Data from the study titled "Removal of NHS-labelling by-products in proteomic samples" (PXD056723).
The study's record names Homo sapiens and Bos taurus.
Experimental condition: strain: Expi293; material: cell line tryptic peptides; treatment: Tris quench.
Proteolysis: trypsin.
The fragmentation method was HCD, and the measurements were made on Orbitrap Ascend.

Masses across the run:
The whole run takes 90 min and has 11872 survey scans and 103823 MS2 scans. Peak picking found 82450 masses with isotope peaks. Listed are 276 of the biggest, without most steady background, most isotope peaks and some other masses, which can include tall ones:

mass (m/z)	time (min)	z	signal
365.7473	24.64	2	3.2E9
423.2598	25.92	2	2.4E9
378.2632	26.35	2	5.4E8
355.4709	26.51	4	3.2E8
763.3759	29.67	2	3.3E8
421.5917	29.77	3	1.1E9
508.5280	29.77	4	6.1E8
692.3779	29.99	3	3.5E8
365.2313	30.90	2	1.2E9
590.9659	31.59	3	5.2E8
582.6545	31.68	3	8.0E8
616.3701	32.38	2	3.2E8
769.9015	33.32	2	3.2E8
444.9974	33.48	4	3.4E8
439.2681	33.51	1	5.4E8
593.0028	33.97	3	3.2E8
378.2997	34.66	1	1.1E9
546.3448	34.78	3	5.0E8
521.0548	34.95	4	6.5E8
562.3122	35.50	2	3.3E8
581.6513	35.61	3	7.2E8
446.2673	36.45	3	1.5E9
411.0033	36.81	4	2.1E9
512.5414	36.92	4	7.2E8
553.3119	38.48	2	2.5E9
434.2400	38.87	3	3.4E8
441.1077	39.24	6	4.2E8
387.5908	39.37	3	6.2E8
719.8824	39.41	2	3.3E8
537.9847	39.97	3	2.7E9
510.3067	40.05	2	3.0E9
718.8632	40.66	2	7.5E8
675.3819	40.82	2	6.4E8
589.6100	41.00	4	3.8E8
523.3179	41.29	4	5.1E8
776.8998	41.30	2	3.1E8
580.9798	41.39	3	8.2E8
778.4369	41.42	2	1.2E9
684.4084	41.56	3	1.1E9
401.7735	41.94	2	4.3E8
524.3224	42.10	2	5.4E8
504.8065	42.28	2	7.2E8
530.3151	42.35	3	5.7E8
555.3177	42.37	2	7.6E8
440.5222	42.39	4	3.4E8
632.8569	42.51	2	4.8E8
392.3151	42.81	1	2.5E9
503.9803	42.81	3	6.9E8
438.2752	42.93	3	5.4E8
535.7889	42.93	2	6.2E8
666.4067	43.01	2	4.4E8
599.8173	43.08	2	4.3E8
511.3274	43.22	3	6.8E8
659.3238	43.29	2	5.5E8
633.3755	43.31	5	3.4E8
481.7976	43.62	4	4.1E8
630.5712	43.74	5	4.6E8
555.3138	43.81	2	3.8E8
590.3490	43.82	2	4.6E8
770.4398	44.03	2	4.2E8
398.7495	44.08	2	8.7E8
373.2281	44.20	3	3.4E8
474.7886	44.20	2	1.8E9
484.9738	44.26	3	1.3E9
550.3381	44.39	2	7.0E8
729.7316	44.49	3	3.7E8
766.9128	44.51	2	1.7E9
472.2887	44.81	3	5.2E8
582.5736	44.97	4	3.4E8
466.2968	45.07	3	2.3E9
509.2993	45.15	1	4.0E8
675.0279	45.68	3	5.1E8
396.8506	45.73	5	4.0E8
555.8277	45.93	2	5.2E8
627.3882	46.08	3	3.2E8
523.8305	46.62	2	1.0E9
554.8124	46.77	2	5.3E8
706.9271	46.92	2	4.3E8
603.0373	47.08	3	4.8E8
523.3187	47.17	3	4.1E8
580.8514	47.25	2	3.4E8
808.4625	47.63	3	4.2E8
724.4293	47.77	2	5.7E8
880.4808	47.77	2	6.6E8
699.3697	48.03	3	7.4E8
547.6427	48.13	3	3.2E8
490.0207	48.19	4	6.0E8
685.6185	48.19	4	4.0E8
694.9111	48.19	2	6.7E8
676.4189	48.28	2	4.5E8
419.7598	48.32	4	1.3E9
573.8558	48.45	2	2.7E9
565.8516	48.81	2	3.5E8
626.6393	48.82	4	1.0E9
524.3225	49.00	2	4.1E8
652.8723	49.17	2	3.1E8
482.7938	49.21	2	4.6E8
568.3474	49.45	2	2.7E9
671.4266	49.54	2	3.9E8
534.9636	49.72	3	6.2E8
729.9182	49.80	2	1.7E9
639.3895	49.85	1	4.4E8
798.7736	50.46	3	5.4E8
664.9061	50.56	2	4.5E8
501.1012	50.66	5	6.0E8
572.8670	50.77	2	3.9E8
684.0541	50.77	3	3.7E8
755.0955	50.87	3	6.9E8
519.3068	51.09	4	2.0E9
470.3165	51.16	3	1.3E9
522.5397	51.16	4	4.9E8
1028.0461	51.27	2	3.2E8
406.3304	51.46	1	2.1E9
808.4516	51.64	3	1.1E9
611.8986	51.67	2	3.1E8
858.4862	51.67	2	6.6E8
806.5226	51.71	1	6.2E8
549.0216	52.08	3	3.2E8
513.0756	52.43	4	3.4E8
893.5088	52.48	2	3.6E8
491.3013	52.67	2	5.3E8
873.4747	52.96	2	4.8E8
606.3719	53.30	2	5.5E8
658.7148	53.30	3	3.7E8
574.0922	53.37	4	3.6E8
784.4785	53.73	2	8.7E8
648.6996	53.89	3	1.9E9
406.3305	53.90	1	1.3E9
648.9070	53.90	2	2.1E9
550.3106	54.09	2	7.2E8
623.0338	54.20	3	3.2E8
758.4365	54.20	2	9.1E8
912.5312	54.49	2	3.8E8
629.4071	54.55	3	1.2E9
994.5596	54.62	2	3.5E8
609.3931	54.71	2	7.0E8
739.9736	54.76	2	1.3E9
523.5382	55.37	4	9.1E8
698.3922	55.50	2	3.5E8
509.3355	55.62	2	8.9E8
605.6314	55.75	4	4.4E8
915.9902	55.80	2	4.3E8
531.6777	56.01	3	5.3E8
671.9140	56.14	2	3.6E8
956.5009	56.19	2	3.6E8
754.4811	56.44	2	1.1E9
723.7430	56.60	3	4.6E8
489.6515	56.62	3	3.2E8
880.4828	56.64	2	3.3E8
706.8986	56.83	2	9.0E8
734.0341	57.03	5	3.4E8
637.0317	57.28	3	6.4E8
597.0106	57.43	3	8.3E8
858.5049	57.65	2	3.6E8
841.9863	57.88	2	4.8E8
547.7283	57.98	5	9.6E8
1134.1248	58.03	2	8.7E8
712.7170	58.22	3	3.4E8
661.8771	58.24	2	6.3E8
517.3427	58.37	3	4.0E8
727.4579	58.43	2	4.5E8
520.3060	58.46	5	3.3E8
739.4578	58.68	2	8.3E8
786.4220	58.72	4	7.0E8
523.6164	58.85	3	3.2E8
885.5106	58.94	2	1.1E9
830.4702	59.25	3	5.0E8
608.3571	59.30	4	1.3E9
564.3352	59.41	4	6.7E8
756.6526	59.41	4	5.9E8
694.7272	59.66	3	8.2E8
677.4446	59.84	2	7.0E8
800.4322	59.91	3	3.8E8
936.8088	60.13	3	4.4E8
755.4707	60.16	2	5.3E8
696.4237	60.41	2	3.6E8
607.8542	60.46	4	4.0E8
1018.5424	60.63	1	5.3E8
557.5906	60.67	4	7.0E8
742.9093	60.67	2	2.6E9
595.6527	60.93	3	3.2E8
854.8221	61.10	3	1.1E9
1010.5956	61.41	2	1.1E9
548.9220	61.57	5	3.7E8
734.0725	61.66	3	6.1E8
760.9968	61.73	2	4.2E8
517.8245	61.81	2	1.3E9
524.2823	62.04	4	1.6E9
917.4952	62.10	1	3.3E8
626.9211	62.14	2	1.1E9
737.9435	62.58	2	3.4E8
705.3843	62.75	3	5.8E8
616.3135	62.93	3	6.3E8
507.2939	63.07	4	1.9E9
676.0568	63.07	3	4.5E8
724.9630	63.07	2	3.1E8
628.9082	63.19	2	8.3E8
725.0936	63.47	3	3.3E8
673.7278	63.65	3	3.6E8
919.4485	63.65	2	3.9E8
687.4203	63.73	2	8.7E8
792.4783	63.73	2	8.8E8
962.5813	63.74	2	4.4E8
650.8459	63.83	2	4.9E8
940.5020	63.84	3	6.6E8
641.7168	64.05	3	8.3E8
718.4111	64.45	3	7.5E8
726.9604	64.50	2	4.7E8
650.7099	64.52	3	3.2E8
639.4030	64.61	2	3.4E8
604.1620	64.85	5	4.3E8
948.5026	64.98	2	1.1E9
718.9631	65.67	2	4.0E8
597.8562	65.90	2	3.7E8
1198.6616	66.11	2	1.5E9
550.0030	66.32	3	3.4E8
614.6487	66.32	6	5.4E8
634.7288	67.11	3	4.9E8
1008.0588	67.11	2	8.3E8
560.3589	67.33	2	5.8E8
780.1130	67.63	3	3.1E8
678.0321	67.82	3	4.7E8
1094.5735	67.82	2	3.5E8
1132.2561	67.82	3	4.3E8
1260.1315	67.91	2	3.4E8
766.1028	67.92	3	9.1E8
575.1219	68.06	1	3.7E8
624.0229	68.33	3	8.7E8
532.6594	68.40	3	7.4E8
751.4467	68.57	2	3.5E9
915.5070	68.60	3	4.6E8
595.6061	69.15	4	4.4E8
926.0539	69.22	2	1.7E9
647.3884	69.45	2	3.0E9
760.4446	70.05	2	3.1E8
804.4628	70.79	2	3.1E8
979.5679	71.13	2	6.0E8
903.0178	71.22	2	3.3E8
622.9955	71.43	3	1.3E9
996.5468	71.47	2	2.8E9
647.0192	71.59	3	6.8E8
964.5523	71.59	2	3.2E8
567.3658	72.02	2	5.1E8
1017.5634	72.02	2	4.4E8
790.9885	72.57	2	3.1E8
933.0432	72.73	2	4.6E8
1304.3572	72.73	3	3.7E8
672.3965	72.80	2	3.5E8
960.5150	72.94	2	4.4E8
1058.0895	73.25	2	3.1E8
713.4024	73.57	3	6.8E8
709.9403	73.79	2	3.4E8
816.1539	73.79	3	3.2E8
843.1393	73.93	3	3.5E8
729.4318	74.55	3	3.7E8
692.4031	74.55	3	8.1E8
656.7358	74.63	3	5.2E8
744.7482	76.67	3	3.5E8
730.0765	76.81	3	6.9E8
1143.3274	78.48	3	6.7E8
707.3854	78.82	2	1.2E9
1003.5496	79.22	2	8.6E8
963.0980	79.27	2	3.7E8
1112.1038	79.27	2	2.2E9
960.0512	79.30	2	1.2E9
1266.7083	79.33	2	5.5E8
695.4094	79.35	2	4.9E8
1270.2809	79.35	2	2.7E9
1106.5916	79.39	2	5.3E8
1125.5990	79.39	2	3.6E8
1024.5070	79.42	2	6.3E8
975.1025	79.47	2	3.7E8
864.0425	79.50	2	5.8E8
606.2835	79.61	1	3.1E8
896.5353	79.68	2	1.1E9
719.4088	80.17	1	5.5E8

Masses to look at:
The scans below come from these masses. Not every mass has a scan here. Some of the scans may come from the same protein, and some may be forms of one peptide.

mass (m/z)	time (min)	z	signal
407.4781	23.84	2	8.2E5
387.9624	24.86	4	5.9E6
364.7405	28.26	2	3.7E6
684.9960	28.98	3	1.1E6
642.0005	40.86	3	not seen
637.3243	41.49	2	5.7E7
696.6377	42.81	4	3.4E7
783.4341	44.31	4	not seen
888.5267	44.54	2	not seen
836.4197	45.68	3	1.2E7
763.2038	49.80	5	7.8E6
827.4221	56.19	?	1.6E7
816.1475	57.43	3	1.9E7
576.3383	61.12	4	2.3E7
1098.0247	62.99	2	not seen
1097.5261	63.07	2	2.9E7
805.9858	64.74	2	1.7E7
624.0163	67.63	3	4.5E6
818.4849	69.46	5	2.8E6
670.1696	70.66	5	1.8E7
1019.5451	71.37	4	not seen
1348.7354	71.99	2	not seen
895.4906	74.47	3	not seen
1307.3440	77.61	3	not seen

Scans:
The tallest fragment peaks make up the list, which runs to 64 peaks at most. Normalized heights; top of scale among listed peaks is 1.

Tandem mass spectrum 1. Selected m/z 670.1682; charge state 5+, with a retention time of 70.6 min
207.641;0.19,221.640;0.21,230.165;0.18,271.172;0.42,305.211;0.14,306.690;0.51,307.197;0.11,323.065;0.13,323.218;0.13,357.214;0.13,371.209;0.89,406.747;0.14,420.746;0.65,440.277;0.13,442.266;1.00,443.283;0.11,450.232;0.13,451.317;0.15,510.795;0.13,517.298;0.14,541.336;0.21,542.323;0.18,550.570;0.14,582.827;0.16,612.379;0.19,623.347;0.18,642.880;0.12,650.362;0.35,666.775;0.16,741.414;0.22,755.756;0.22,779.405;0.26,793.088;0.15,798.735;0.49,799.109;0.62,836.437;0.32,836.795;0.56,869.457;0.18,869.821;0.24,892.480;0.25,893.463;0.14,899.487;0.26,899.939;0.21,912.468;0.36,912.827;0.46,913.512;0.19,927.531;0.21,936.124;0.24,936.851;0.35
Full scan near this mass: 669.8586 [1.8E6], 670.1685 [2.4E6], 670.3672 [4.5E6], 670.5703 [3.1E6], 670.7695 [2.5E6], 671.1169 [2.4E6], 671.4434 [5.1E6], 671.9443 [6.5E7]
Peak labels: no assignments
Leading candidate: no confident match

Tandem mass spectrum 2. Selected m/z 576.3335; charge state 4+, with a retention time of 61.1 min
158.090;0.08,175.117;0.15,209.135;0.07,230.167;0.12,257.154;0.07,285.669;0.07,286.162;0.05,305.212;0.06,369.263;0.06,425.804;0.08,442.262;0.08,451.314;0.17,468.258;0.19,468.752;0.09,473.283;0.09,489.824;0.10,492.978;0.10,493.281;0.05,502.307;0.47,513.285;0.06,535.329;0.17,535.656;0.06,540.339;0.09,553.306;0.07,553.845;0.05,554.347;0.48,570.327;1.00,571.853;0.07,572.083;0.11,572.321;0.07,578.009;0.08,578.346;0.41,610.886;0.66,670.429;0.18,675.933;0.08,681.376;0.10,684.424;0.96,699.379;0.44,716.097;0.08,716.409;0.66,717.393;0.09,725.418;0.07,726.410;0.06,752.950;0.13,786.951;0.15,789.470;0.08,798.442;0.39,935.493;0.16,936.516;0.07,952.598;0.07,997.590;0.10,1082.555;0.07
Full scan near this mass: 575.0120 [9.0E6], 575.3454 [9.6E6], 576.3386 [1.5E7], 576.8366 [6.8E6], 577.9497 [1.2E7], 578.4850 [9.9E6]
Peak labels: 175.117 (y1), 473.283 (y4), 570.327 (y5), 285.669 (y5++), 699.379 (y6), 798.442 (y7), 935.493 (y8), 468.258 (y8++), 1082.555 (y9), 369.263 (b1++), 425.804 (b2++), 489.824 (b3++), 554.347 (b4++), 610.886 (b5++), 684.424 (b6++), 752.950 (b7++), 502.307 (b7+++), 535.329 (b8+++), 578.346 (b9+++), 158.090 (y1-NH3), 553.306 (y5-NH3), 681.376 (y6-H2O), 572.083 (parent-NH3++++), 305.212 (whole tag)
Leading candidate: (tmtpro)-K(tmtpro)IQELFHVEPGLQR
Match confidence: high, 90%
From: E3 ubiquitin-protein ligase UHRF1 (UHRF1, Q96T88)

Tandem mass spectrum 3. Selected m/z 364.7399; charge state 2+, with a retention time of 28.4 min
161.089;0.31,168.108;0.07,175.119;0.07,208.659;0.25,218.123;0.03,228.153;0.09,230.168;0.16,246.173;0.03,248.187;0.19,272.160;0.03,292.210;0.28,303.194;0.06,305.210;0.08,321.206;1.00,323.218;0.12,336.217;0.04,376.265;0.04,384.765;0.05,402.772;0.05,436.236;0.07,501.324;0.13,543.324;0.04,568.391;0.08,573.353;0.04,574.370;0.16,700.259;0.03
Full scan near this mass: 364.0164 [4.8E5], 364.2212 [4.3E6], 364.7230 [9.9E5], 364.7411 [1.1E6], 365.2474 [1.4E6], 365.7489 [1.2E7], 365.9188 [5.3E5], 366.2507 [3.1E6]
Peak labels: no assignments
Leading candidate: none found

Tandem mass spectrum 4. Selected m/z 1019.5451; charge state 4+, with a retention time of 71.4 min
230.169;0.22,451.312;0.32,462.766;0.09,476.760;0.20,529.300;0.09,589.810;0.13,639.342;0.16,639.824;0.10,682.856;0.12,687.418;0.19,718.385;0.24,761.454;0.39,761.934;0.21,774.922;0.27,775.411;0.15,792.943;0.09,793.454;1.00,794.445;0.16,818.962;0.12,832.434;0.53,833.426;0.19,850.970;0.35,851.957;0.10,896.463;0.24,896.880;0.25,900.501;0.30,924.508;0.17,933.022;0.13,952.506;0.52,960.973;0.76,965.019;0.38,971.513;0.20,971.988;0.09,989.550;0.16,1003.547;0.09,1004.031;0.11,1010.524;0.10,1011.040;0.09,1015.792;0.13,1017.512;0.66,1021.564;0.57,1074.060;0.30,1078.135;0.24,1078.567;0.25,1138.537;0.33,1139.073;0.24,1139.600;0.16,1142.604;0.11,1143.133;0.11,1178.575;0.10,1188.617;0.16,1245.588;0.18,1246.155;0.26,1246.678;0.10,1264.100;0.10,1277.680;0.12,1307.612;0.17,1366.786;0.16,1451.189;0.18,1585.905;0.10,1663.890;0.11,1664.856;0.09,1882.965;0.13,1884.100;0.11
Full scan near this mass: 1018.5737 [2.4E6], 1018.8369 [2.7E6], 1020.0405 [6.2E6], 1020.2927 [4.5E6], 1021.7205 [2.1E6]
Peak labels: 451.312 (y1), 687.418 (y6++), 1585.905 (y8), 793.454 (y8++), 529.300 (y8+++), 850.970 (y9++), 900.501 (y10++), 965.019 (y11++), 1021.564 (y12++), 952.506 (b5), 476.760 (b5++), 589.810 (b7++), 1277.680 (b8), 639.342 (b8++), 682.856 (b9++), 718.385 (b10++), 774.922 (b11++), 1663.890 (b12), 832.434 (b12++), 896.463 (b13++), 960.973 (b14++), 1017.512 (b15++), 1074.060 (b16++), 761.454 (y8-CH4SO++), 933.022 (y11-CH4SO++), 1003.547 (parent-CH4SO++++)
Leading candidate: (tmtpro)-RDNYVPEVSALDQEIIEVDPDTK(tmtpro)EM(ox)LK(tmtpro)
Match confidence: very high, 99%
From: Small ribosomal subunit protein eS17 (RPS17, P08708)

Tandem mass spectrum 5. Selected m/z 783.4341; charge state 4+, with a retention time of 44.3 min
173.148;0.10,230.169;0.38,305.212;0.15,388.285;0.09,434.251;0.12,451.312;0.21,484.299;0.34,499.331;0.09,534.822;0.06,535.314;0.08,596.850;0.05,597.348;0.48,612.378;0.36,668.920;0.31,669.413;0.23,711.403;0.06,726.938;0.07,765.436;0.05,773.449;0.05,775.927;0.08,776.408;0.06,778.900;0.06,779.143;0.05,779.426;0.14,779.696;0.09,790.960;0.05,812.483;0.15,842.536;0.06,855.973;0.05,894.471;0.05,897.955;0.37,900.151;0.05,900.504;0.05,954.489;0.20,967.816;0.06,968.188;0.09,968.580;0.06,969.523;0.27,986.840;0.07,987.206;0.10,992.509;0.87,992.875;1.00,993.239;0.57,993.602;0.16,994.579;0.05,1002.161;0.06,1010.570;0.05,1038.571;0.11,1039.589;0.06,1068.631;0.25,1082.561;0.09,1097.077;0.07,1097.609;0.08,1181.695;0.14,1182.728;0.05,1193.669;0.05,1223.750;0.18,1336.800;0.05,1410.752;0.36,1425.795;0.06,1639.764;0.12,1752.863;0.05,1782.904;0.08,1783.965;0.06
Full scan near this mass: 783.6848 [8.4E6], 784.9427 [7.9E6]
Peak labels: 451.312 (y1), 499.331 (y3++), 1223.750 (y5), 612.378 (y5++), 668.920 (y6++), 790.960 (y8++), 969.523 (y11++), 1082.561 (y13++), 434.251 (b1), 535.314 (b2), 484.299 (b3++), 1193.669 (b5), 597.348 (b5++), 711.403 (b7++), 775.927 (b8++), 897.955 (b10++), 954.489 (b11++), 305.212 (whole tag)
Leading candidate: (tmtpro)-ETK(tmtpro)PEPMEEDLPENK(tmtpro)K(tmtpro)
Match confidence: very high, 99%
From: Stress-induced-phosphoprotein 1 (STIP1, P31948)

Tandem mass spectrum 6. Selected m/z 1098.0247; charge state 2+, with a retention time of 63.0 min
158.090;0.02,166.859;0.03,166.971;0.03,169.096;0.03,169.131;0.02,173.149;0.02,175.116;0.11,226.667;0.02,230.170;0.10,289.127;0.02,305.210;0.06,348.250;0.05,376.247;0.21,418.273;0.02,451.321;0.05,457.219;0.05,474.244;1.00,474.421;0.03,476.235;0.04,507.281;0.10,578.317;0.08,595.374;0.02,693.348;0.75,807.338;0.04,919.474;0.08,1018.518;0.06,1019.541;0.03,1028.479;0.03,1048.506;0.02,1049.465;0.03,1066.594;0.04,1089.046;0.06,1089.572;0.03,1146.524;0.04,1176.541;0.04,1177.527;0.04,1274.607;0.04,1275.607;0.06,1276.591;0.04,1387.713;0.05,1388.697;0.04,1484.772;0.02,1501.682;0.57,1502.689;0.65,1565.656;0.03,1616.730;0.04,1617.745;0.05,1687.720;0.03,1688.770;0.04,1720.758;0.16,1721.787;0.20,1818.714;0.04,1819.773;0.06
Peak labels: 175.116 (y1), 474.244 (y4), 807.338 (y7), 1049.465 (y9), 1177.527 (y10), 1276.591 (y11), 1502.689 (y13), 1617.745 (y14), 1688.770 (y15), 1819.773 (y16), 376.247 (b1), 507.281 (b2), 578.317 (b3), 693.348 (b4), 1018.518 (b7), 1275.607 (b9), 1388.697 (b10), 1721.787 (b13), 158.090 (y1-NH3), 289.127 (y2-NH3), 457.219 (y4-NH3), 348.250 (a1), 169.096 (int PA), 305.210 (whole tag)
Leading candidate: (tmtpro)-AMADPEVQQ(deam)IMSDPAMR
Match confidence: high, 85%
Other candidates: something else [very low, 15%]
From: Stress-induced-phosphoprotein 1 (STIP1, P31948)

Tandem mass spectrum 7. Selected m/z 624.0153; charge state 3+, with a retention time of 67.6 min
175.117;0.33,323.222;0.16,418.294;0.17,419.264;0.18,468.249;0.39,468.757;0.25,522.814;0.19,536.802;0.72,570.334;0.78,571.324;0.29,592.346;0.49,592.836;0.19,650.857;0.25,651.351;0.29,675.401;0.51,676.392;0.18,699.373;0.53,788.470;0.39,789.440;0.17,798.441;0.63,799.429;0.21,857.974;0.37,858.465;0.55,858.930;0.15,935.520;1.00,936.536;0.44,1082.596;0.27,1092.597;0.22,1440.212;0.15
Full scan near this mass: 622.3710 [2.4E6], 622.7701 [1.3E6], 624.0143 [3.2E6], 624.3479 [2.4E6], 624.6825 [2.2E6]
Compared with scan 2, the neutral mass is about 432.28 Da lighter. Shared peaks include that scan's y1, y5, y6, y7 and y8++. Moved by the same mass, divided by the ion's charge: scan 2's b7++ to 536.802 (b6++ here).
Peak labels: 175.117 (y1), 570.334 (y5), 699.373 (y6), 798.441 (y7), 935.520 (y8), 468.249 (y8++), 418.294 (b1), 675.401 (b3), 788.470 (b4), 536.802 (b6++), 650.857 (b8++)
Leading candidate: (tmtpro)-IQELFHVEPGLQR
Match confidence: very high, 99%
From: E3 ubiquitin-protein ligase UHRF1 (UHRF1, Q96T88)

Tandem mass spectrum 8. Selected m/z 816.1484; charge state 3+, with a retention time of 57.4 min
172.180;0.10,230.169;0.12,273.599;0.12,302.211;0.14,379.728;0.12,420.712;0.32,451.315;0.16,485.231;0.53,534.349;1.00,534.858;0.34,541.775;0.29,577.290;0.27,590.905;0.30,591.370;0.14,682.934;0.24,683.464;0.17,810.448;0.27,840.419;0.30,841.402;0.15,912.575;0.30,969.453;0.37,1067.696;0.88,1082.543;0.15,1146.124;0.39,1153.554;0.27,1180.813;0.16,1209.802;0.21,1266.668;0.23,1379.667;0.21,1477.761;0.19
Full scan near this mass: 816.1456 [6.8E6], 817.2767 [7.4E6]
Peak labels: 451.315 (y1), 1067.696 (y4), 534.349 (y4++), 1180.813 (y5), 590.905 (y5++), 840.419 (b4), 420.712 (b4++), 969.453 (b5), 485.231 (b5++), 1082.543 (b6), 541.775 (b6++), 577.290 (b7++), 1266.668 (b8)
Leading candidate: (tmtpro)-RVC(triox)EEIAIIPSK(tmtpro)K(tmtpro)
Match confidence: high, 85%
Other candidates: something else [very low, 15%]
From: Small ribosomal subunit protein eS17 (RPS17, P08708)

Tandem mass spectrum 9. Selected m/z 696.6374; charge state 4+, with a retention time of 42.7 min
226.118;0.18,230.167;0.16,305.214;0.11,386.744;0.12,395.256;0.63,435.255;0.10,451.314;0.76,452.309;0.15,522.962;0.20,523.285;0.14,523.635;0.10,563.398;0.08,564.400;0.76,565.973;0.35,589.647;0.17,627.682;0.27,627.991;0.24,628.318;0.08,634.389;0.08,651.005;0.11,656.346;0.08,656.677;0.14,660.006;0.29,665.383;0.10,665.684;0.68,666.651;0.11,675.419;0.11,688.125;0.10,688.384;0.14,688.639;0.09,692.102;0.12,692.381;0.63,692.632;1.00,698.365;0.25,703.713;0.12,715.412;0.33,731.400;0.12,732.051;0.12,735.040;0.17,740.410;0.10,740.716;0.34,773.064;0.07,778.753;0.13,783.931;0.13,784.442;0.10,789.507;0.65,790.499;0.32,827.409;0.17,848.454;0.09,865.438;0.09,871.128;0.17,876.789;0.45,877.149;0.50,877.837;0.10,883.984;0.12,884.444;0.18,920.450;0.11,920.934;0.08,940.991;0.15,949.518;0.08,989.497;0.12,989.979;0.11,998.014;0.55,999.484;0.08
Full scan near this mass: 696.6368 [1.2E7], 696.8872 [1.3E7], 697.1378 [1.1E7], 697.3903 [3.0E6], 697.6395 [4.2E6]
Peak labels: 451.314 (y1), 564.400 (y2), 789.507 (y4), 395.256 (y4++), 698.365 (b3), 827.409 (b4), 884.444 (b5), 715.412 (b7++), 783.931 (b8++), 522.962 (b8+++), 848.454 (b9++), 565.973 (b9+++), 883.984 (b10++), 589.647 (b10+++), 940.991 (b11++), 627.682 (b11+++), 998.014 (b12++), 665.684 (b12+++), 740.716 (b14+++), 675.419 (y3-NH3), 386.744 (y4-NH3++), 989.497 (b12-NH3++), 692.381 (parent-NH3++++), 226.118 (int PQ), 305.214 (whole tag), 692.632 (parent-NH3++++ M+1)
Leading candidate: (tmtpro)-TYEEGLK(tmtpro)HEANNPQLK(tmtpro)
Match confidence: very high, 99%
From: Stress-induced-phosphoprotein 1 (STIP1, P31948)

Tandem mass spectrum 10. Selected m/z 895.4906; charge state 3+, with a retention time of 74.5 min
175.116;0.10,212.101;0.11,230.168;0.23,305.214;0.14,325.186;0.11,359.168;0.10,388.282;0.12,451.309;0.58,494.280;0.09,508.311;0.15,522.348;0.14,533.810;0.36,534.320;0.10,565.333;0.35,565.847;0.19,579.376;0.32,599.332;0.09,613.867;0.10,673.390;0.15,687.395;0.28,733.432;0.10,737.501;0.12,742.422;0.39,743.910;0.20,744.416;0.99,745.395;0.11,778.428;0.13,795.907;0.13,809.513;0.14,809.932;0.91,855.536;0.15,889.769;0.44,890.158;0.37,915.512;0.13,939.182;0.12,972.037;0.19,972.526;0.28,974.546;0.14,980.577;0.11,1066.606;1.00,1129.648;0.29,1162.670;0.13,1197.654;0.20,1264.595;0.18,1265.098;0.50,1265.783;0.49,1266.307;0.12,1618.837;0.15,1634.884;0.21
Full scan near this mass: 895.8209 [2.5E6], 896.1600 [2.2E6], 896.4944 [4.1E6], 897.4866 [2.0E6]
Peak labels: 451.309 (y1), 579.376 (y2), 855.536 (y4), 1066.606 (y6), 533.810 (y6++), 1197.654 (y7), 599.332 (y7++), 778.428 (y10++), 737.501 (b1), 508.311 (b3++), 1129.648 (b4), 565.333 (b4++), 613.867 (b5++), 687.395 (b6++), 744.416 (b7++), 1618.837 (b8), 809.932 (b8++), 972.037 (b11++), 212.101 (int NP), 325.186 (int PNL), 359.168 (int NPF), 305.214 (whole tag)
Leading candidate: (tmtpro)-K(tmtpro)FMNPFNMPNLYQK(tmtpro)
Match confidence: very high, 99%
From: Stress-induced-phosphoprotein 1 (STIP1, P31948)

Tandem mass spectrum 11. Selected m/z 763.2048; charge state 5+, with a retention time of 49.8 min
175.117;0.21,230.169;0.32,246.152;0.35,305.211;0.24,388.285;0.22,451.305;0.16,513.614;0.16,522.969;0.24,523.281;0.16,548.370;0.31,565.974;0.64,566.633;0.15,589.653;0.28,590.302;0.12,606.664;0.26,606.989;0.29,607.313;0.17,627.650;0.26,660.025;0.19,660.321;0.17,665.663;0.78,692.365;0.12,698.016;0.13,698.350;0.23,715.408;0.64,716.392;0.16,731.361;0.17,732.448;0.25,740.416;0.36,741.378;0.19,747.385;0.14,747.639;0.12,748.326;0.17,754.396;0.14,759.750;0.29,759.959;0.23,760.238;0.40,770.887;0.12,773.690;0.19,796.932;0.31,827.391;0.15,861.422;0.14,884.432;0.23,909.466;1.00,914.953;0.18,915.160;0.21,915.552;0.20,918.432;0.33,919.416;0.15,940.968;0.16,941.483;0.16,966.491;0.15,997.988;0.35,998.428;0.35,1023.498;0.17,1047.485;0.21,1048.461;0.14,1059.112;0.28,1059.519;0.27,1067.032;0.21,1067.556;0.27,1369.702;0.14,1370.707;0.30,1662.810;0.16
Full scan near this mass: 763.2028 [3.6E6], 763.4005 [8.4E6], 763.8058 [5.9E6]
Relative to scan 9, the neutral mass is about 1028.47 Da heavier. The peaks in common include scan 9's b3, b4, b5, b7++, b8+++, b9+++ and b10+++.
Peak labels: 175.117 (y1), 246.152 (y2), 748.326 (y6), 861.422 (y7), 918.432 (y8), 1047.485 (y9), 796.932 (y11++), 606.664 (y13+++), 698.350 (b3), 827.391 (b4), 884.432 (b5), 715.408 (b7++), 522.969 (b8+++), 565.974 (b9+++), 589.653 (b10+++), 732.448 (int EGLK(tmtpro)), 305.211 (whole tag)
Leading candidate: (tmtpro)-TYEEGLK(tmtpro)HEANNPQLK(tmtpro)EGLQNMEAR
Match confidence: very high, 99%
From: Stress-induced-phosphoprotein 1 (STIP1, P31948)

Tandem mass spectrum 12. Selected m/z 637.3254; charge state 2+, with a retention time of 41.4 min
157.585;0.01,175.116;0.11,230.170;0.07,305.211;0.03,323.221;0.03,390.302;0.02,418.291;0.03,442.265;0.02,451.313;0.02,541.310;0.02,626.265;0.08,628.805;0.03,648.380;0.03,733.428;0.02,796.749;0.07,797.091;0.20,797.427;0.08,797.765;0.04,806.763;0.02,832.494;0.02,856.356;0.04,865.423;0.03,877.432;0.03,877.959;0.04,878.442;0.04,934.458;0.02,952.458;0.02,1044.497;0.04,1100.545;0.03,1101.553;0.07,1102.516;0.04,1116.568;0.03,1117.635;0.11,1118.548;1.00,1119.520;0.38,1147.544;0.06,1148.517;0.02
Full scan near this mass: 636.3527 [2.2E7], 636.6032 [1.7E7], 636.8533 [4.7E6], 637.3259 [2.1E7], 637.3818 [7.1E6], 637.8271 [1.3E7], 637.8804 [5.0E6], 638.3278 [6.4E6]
Peak labels: 175.116 (y1), 626.265 (y5), 856.356 (y7), 418.291 (b1), 648.380 (b3), 865.423 (b5), 952.458 (b6), 934.458 (b6-H2O), 390.302 (a1), 628.805 (parent-NH3++), 305.211 (whole tag)
Leading candidate: (tmtpro)-LTEGC(cam)SFR
Match confidence: high, 90%
From: Small ribosomal subunit protein eS27 (RPS27, P42677) (or a close relative)

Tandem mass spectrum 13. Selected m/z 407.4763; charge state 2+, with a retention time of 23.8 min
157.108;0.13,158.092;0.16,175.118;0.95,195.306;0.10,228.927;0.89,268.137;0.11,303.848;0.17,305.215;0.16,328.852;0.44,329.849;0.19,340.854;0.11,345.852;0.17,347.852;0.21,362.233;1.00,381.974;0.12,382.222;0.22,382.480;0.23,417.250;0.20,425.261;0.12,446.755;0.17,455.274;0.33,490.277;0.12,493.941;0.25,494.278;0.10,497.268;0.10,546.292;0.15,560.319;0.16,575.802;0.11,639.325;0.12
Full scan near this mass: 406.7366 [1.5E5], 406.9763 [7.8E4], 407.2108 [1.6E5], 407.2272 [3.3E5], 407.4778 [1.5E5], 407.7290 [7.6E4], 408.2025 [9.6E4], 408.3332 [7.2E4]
Peak labels: no assignments
Leading candidate: not identified

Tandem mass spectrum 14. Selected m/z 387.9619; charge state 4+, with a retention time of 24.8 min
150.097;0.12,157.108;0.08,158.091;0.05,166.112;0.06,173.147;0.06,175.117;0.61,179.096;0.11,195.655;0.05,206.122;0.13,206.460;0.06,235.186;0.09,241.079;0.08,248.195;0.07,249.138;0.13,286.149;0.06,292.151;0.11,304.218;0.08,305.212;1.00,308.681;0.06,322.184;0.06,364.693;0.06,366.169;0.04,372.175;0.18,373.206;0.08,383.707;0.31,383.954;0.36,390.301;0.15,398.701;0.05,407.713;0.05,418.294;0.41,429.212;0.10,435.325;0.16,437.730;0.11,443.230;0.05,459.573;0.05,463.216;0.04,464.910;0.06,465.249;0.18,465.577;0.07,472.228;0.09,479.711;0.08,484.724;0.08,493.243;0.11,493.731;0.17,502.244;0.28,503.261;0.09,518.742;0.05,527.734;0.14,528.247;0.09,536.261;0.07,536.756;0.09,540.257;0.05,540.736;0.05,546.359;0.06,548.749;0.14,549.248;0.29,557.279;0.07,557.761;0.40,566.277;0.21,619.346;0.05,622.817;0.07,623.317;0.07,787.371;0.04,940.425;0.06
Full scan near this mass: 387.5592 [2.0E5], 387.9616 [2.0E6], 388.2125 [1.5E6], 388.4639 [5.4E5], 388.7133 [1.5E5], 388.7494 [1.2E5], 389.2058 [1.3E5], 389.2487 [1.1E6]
Peak labels: 175.117 (y1), 166.112 (y2++), 308.681 (y4++), 206.122 (y4+++), 373.206 (y5++), 249.138 (y5+++), 437.730 (y6++), 292.151 (y6+++), 502.244 (y7++), 566.277 (y8++), 418.294 (b1), 546.359 (b2), 157.108 (y1-H2O), 158.091 (y1-NH3), 443.230 (y3-NH3), 364.693 (y5-NH3++), 429.212 (y6-NH3++), 493.243 (y7-H2O++), 493.731 (y7-NH3++), 557.279 (y8-H2O++), 557.761 (y8-NH3++), 390.301 (a1), 383.707 (parent-NH3++++), 286.149 (int ER), 305.212 (whole tag), 383.954 (parent-NH3++++ M+1)
Leading candidate: (tmtpro)-LQEEERERR
Match confidence: very high, 99%
From: Small ribosomal subunit protein eS17 (RPS17, P08708)

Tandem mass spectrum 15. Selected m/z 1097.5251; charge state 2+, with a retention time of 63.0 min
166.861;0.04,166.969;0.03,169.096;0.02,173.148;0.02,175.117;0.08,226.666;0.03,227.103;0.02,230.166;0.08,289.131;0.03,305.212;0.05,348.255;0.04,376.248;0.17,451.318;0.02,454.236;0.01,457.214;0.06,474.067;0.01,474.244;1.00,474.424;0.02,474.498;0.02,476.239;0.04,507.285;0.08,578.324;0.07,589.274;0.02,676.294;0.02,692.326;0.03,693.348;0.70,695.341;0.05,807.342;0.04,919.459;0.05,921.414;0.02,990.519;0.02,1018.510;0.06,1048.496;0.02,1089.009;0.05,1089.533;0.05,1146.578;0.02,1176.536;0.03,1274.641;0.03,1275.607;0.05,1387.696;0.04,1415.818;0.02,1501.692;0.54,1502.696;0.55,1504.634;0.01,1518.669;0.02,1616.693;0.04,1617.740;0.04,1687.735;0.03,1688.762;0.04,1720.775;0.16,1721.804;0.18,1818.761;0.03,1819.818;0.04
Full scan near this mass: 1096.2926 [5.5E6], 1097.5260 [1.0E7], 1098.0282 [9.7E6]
Compared with scan 6, the neutral mass is about 1.00 Da lighter. Shared peaks include that scan's b1, b2, b3, b4, b7, y1, y4 and y7. Shifted by that mass: that scan's b10 to 1387.696, b13 to 1720.775, y10 to 1176.536, y11 to 1275.607, y13 to 1501.692.
Peak labels: 175.117 (y1), 474.244 (y4), 589.274 (y5), 676.294 (y6), 807.342 (y7), 1048.496 (y9), 1176.536 (y10), 1275.607 (y11), 1501.692 (y13), 1687.735 (y15), 376.248 (b1), 507.285 (b2), 578.324 (b3), 693.348 (b4), 919.459 (b6), 1018.510 (b7), 1146.578 (b8), 1274.641 (b9), 1387.696 (b10), 1720.775 (b13), 289.131 (y2-NH3), 457.214 (y4-NH3), 348.255 (a1), 990.519 (a7), 1089.009 (parent-NH3++), 169.096 (int PA), 227.103 (int PE), 305.212 (whole tag), 1502.696 (y13 M+1)
Leading candidate: (tmtpro)-AMADPEVQQIMSDPAMR
Match confidence: very high, 99%
From: Stress-induced-phosphoprotein 1 (STIP1, P31948)

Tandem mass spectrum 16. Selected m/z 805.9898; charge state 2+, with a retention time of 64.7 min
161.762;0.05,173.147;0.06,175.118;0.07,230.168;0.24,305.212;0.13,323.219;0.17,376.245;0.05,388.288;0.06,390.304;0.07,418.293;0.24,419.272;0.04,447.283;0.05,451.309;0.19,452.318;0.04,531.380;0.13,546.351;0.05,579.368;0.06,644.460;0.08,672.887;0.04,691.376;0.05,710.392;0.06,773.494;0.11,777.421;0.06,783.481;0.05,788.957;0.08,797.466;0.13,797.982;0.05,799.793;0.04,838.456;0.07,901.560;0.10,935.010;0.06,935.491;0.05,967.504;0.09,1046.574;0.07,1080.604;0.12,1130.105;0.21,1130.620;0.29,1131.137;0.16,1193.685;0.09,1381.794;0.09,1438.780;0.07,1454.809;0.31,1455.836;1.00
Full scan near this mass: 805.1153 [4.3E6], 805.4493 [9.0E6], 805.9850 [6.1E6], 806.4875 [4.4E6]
Peak labels: 451.309 (y1), 579.368 (y2), 838.456 (y4), 967.504 (y5), 1080.604 (y6), 1193.685 (y7), 418.293 (b1), 531.380 (b2), 644.460 (b3), 773.494 (b4), 901.560 (b5), 390.304 (a1), 797.466 (parent-NH3++), 305.212 (whole tag)
Leading candidate: (tmtpro)-LILEQMQK(tmtpro)
Match confidence: very high, 99%
From: Stress-induced-phosphoprotein 1 (STIP1, P31948)

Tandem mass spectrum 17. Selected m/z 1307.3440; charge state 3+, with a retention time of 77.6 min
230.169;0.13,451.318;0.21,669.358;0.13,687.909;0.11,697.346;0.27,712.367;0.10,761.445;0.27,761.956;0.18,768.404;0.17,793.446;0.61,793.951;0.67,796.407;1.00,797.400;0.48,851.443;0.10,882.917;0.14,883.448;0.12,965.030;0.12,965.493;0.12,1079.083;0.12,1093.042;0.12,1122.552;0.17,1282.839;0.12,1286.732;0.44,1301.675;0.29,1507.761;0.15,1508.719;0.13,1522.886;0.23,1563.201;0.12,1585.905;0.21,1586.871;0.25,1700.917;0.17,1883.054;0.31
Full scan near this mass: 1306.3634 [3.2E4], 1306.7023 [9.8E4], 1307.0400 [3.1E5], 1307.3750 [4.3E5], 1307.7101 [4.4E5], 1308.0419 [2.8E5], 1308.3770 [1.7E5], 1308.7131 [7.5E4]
Peak labels: 451.318 (y1), 1585.905 (y8), 793.446 (y8++), 1700.917 (y9), 965.030 (y11++), 697.346 (b3), 796.407 (b4), 1507.761 (b11), 669.358 (a3), 793.951 (y8++ M+1)
Leading candidate: (tmtpro)-DNYVPEVSALDQEIIEVDPDTK(tmtpro)EM(ox)LK(tmtpro) picked at isotope +1
Match confidence: low, 60%
Other candidates: (tmtpro)-DNYVPEVSALDQ(deam)EIIEVDPDTK(tmtpro)EM(ox)LK(tmtpro) [very low, 15%]; (tmtpro)-DN(deam)YVPEVSALDQEIIEVDPDTK(tmtpro)EM(ox)LK(tmtpro) [very low, 10%]
From: Small ribosomal subunit protein eS17 (RPS17, P08708)

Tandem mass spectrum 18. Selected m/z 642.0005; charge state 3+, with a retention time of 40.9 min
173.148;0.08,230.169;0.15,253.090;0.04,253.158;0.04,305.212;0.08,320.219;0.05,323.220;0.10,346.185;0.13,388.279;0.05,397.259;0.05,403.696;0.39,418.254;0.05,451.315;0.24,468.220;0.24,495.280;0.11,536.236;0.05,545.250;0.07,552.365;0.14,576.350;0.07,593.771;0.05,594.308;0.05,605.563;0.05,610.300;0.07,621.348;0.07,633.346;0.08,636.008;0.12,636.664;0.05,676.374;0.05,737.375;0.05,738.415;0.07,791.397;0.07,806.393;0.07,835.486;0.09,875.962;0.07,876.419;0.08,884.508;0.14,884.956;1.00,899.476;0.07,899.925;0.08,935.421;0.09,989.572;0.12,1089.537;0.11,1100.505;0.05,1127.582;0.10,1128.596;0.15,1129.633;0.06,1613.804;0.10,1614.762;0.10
Peak labels: 451.315 (y1), 552.365 (y2), 835.486 (y4), 418.254 (y4++), 989.572 (y6), 495.280 (y6++), 576.350 (b2), 346.185 (b3++), 806.393 (b4), 403.696 (b4++), 935.421 (b5), 468.220 (b5++), 545.250 (b7++), 593.771 (b8++), 636.008 (parent-H2O+++), 305.212 (whole tag)
Leading candidate: (tmtpro)-RDDDEPGPWTK(tmtpro)
Match confidence: very high, 99%
From: E3 ubiquitin-protein ligase UHRF1 (UHRF1, Q96T88)

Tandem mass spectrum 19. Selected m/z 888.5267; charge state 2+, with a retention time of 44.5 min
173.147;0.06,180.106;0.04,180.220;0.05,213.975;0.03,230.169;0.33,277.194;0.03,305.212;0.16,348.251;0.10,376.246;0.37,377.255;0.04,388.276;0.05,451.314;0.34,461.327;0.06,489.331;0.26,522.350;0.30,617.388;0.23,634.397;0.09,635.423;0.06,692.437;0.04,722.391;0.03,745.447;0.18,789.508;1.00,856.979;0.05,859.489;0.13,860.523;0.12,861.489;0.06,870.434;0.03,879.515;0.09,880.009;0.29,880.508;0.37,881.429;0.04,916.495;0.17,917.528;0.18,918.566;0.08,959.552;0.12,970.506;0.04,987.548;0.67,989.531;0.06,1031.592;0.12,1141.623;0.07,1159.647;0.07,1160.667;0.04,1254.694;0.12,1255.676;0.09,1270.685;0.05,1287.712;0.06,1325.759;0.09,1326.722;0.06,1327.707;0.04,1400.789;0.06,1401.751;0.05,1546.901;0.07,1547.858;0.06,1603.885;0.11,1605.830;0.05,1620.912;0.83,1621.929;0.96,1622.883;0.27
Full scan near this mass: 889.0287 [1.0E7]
Peak labels: 451.314 (y1), 522.350 (y2), 635.423 (y3), 789.508 (y5), 1031.592 (y8), 1159.647 (y9), 1287.712 (y10), 1400.789 (y11), 376.246 (b1), 489.331 (b2), 617.388 (b3), 745.447 (b4), 859.489 (b5), 916.495 (b6), 987.548 (b7), 1141.623 (b9), 1254.694 (b10), 1325.759 (b11), 1270.685 (y10-NH3), 970.506 (b7-NH3), 348.251 (a1), 461.327 (a2), 959.552 (a7), 879.515 (parent-H2O++), 880.009 (parent-NH3++), 305.212 (whole tag), 880.508 (parent-NH3++ M+1)
Leading candidate: (tmtpro)-ALQQNGAPGIAK(tmtpro)
Match confidence: very high, 99%
From: Very long chain fatty acid elongase 1 (ELOVL1, Q9BW60)

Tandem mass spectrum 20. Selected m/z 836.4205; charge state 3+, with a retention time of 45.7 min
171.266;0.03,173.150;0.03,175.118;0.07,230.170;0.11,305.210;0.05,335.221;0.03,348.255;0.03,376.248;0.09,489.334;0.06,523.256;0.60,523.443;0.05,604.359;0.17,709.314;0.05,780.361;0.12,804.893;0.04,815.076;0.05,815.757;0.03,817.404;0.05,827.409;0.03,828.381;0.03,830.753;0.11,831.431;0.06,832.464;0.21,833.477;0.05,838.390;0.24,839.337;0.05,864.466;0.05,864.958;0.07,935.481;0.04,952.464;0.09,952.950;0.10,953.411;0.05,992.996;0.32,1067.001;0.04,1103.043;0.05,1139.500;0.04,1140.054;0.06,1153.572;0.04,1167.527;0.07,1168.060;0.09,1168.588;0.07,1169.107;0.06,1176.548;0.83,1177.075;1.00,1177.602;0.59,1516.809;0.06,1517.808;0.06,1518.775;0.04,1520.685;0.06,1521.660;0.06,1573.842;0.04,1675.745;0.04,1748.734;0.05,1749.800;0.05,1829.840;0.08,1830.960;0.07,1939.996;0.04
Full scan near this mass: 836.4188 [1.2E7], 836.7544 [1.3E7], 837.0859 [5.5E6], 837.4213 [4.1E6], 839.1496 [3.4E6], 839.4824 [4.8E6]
Peak labels: 175.118 (y1), 523.256 (y4), 709.314 (y6), 780.361 (y7), 838.390 (y12++), 952.464 (y14++), 376.248 (b1), 489.334 (b2), 604.359 (b3), 832.464 (b5), 864.466 (b10++), 935.481 (b12++), 992.996 (b13++), 1103.043 (b15++), 348.255 (a1), 830.753 (parent-NH3+++), 305.210 (whole tag)
Leading candidate: (tmtpro)-ALDLDSSC(cam)K(tmtpro)EAADGYQR
Match confidence: very high, 99%
From: Stress-induced-phosphoprotein 1 (STIP1, P31948)

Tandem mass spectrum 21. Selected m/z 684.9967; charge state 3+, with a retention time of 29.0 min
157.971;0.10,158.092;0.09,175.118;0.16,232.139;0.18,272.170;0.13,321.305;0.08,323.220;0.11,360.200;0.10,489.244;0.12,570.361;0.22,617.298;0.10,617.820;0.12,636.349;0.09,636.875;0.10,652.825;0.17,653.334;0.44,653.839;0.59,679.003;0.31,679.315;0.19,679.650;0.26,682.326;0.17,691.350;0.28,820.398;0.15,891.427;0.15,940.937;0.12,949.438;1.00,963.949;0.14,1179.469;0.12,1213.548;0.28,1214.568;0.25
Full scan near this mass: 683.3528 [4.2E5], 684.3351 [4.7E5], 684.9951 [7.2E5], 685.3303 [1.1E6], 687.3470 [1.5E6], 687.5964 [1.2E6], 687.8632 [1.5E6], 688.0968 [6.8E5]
Peak labels: 175.118 (y1), 272.170 (y2), 691.350 (y7), 820.398 (y8), 360.200 (b3++), 489.244 (b5++), 617.298 (b7++), 891.427 (b13++), 158.092 (y1-NH3), 679.003 (parent-H2O+++), 679.315 (parent-NH3+++), 679.650 (parent-NH3+++ M+1)
Leading candidate: (tmtpro)-REEEEQQEGGFASPR
Match confidence: high, 90%
From: E3 ubiquitin-protein ligase UHRF1 (UHRF1, Q96T88)

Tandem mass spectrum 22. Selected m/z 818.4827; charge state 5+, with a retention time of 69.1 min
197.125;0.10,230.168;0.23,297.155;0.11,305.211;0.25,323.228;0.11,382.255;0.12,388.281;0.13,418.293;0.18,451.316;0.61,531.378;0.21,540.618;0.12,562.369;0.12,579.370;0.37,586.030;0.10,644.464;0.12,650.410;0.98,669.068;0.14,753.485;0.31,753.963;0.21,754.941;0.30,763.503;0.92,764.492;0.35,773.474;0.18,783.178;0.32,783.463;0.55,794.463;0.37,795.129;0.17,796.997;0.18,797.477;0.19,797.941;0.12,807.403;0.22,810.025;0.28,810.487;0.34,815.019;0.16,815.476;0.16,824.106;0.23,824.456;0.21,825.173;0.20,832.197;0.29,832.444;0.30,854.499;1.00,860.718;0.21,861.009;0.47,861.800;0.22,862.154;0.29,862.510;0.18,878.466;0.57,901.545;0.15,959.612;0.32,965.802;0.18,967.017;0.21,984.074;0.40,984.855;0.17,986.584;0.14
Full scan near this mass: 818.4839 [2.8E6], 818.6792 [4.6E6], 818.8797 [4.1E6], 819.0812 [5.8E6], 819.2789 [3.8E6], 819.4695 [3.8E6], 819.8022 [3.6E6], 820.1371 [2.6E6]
Relative to scan 16, this peptide measures about 2477.41 Da heavier. Shared peaks include scan 16's b1, b2, b3, b5, y1 and y2.
Peak labels: 451.316 (y1), 579.370 (y2), 650.410 (y3), 763.503 (y4), 382.255 (y4++), 959.612 (y6), 753.485 (y8++), 810.025 (y9++), 586.030 (y10+++), 986.584 (y12++), 794.463 (y16+++), 418.293 (b1), 531.378 (b2), 644.464 (b3), 901.545 (b5), 796.997 (b8++), 854.499 (b9++), 824.106 (b16+++), 861.800 (b17+++), 297.155 (int PQA), 305.211 (whole tag)
Leading candidate: (tmtpro)-LILEQMQK(tmtpro)DPQALSEHLK(tmtpro)NPVIAQK(tmtpro)
Match confidence: very high, 99%
From: Stress-induced-phosphoprotein 1 (STIP1, P31948)

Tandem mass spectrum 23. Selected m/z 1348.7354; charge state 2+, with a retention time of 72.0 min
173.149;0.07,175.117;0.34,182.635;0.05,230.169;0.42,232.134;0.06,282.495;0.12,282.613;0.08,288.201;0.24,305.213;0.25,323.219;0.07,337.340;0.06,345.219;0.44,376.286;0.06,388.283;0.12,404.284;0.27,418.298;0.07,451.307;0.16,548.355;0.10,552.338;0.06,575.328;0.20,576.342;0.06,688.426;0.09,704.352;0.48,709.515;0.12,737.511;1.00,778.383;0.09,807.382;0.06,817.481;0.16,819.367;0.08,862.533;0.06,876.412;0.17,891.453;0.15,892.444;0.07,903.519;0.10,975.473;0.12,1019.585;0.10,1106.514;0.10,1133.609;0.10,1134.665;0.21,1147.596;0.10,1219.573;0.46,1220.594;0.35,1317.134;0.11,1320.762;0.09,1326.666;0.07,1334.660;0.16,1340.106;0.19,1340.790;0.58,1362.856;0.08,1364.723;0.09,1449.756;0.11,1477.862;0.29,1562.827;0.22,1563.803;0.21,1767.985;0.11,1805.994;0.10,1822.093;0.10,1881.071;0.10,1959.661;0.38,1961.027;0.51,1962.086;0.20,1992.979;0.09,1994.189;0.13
Peak labels: 175.117 (y1), 288.201 (y2), 704.352 (y6), 876.412 (y8), 975.473 (y9), 1106.514 (y10), 404.284 (b1), 688.426 (b4), 817.481 (b5), 1362.856 (b7), 1477.862 (b8), 376.286 (a1), 305.213 (whole tag)
Leading candidate: (tmtpro)-VGNIEIK(tmtpro)DLMVGDEASELR
Match confidence: very high, 99%
From: Actin-related protein 2 (ACTR2, P61160)

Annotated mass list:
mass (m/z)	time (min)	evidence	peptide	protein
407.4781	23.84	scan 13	unlabelled	-
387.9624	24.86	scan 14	(tmtpro)-LQEEERERR	RPS17
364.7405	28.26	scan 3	unlabelled	-
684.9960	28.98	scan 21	(tmtpro)-REEEEQQEGGFASPR	UHRF1
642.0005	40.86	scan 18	(tmtpro)-RDDDEPGPWTK(tmtpro)	UHRF1
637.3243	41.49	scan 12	(tmtpro)-LTEGC(cam)SFR	RPS27 (or a close relative)
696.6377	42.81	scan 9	(tmtpro)-TYEEGLK(tmtpro)HEANNPQLK(tmtpro)	STIP1
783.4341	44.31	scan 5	(tmtpro)-ETK(tmtpro)PEPMEEDLPENK(tmtpro)K(tmtpro)	STIP1
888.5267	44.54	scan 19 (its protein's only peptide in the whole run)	(tmtpro)-ALQQNGAPGIAK(tmtpro)	ELOVL1 (rests on one peptide)
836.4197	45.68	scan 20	(tmtpro)-ALDLDSSC(cam)K(tmtpro)EAADGYQR	STIP1
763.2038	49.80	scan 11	(tmtpro)-TYEEGLK(tmtpro)HEANNPQLK(tmtpro)EGLQNMEAR	STIP1
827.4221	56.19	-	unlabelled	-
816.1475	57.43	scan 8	(tmtpro)-RVC(triox)EEIAIIPSK(tmtpro)K(tmtpro)	RPS17
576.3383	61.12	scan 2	(tmtpro)-K(tmtpro)IQELFHVEPGLQR	UHRF1
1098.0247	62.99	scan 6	(tmtpro)-AMADPEVQQ(deam)IMSDPAMR	STIP1
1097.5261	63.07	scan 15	(tmtpro)-AMADPEVQQIMSDPAMR	STIP1
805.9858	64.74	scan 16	(tmtpro)-LILEQMQK(tmtpro)	STIP1
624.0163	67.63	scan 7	(tmtpro)-IQELFHVEPGLQR	UHRF1
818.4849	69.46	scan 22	(tmtpro)-LILEQMQK(tmtpro)DPQALSEHLK(tmtpro)NPVIAQK(tmtpro)	STIP1
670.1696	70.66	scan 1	unlabelled	-
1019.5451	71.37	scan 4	(tmtpro)-RDNYVPEVSALDQEIIEVDPDTK(tmtpro)EM(ox)LK(tmtpro)	RPS17
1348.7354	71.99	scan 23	(tmtpro)-VGNIEIK(tmtpro)DLMVGDEASELR	ACTR2
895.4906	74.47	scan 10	(tmtpro)-K(tmtpro)FMNPFNMPNLYQK(tmtpro)	STIP1
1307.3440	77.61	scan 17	(tmtpro)-DNYVPEVSALDQEIIEVDPDTK(tmtpro)EM(ox)LK(tmtpro) picked at isotope +1 (uncertain)	RPS17

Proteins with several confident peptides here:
- Scans 2, 7, 18 and 21: 4 peptides of E3 ubiquitin-protein ligase UHRF1 (UHRF1, Q96T88). These scans cover residues 31-44, 582-592 and 627-641 of its 793 residues.
- Scans 4, 8, 14 and 17: 4 peptides of Small ribosomal subunit protein eS17 (RPS17, P08708). These scans cover residues 33-45 and 73-107 of its 135 residues.
- Scans 5, 6, 9, 10, 11, 15, 16, 20 and 22: 8 peptides of Stress-induced-phosphoprotein 1 (STIP1, P31948). These scans cover residues 94-118, 123-136, 208-223, 454-470 and 489-530 of its 543 residues.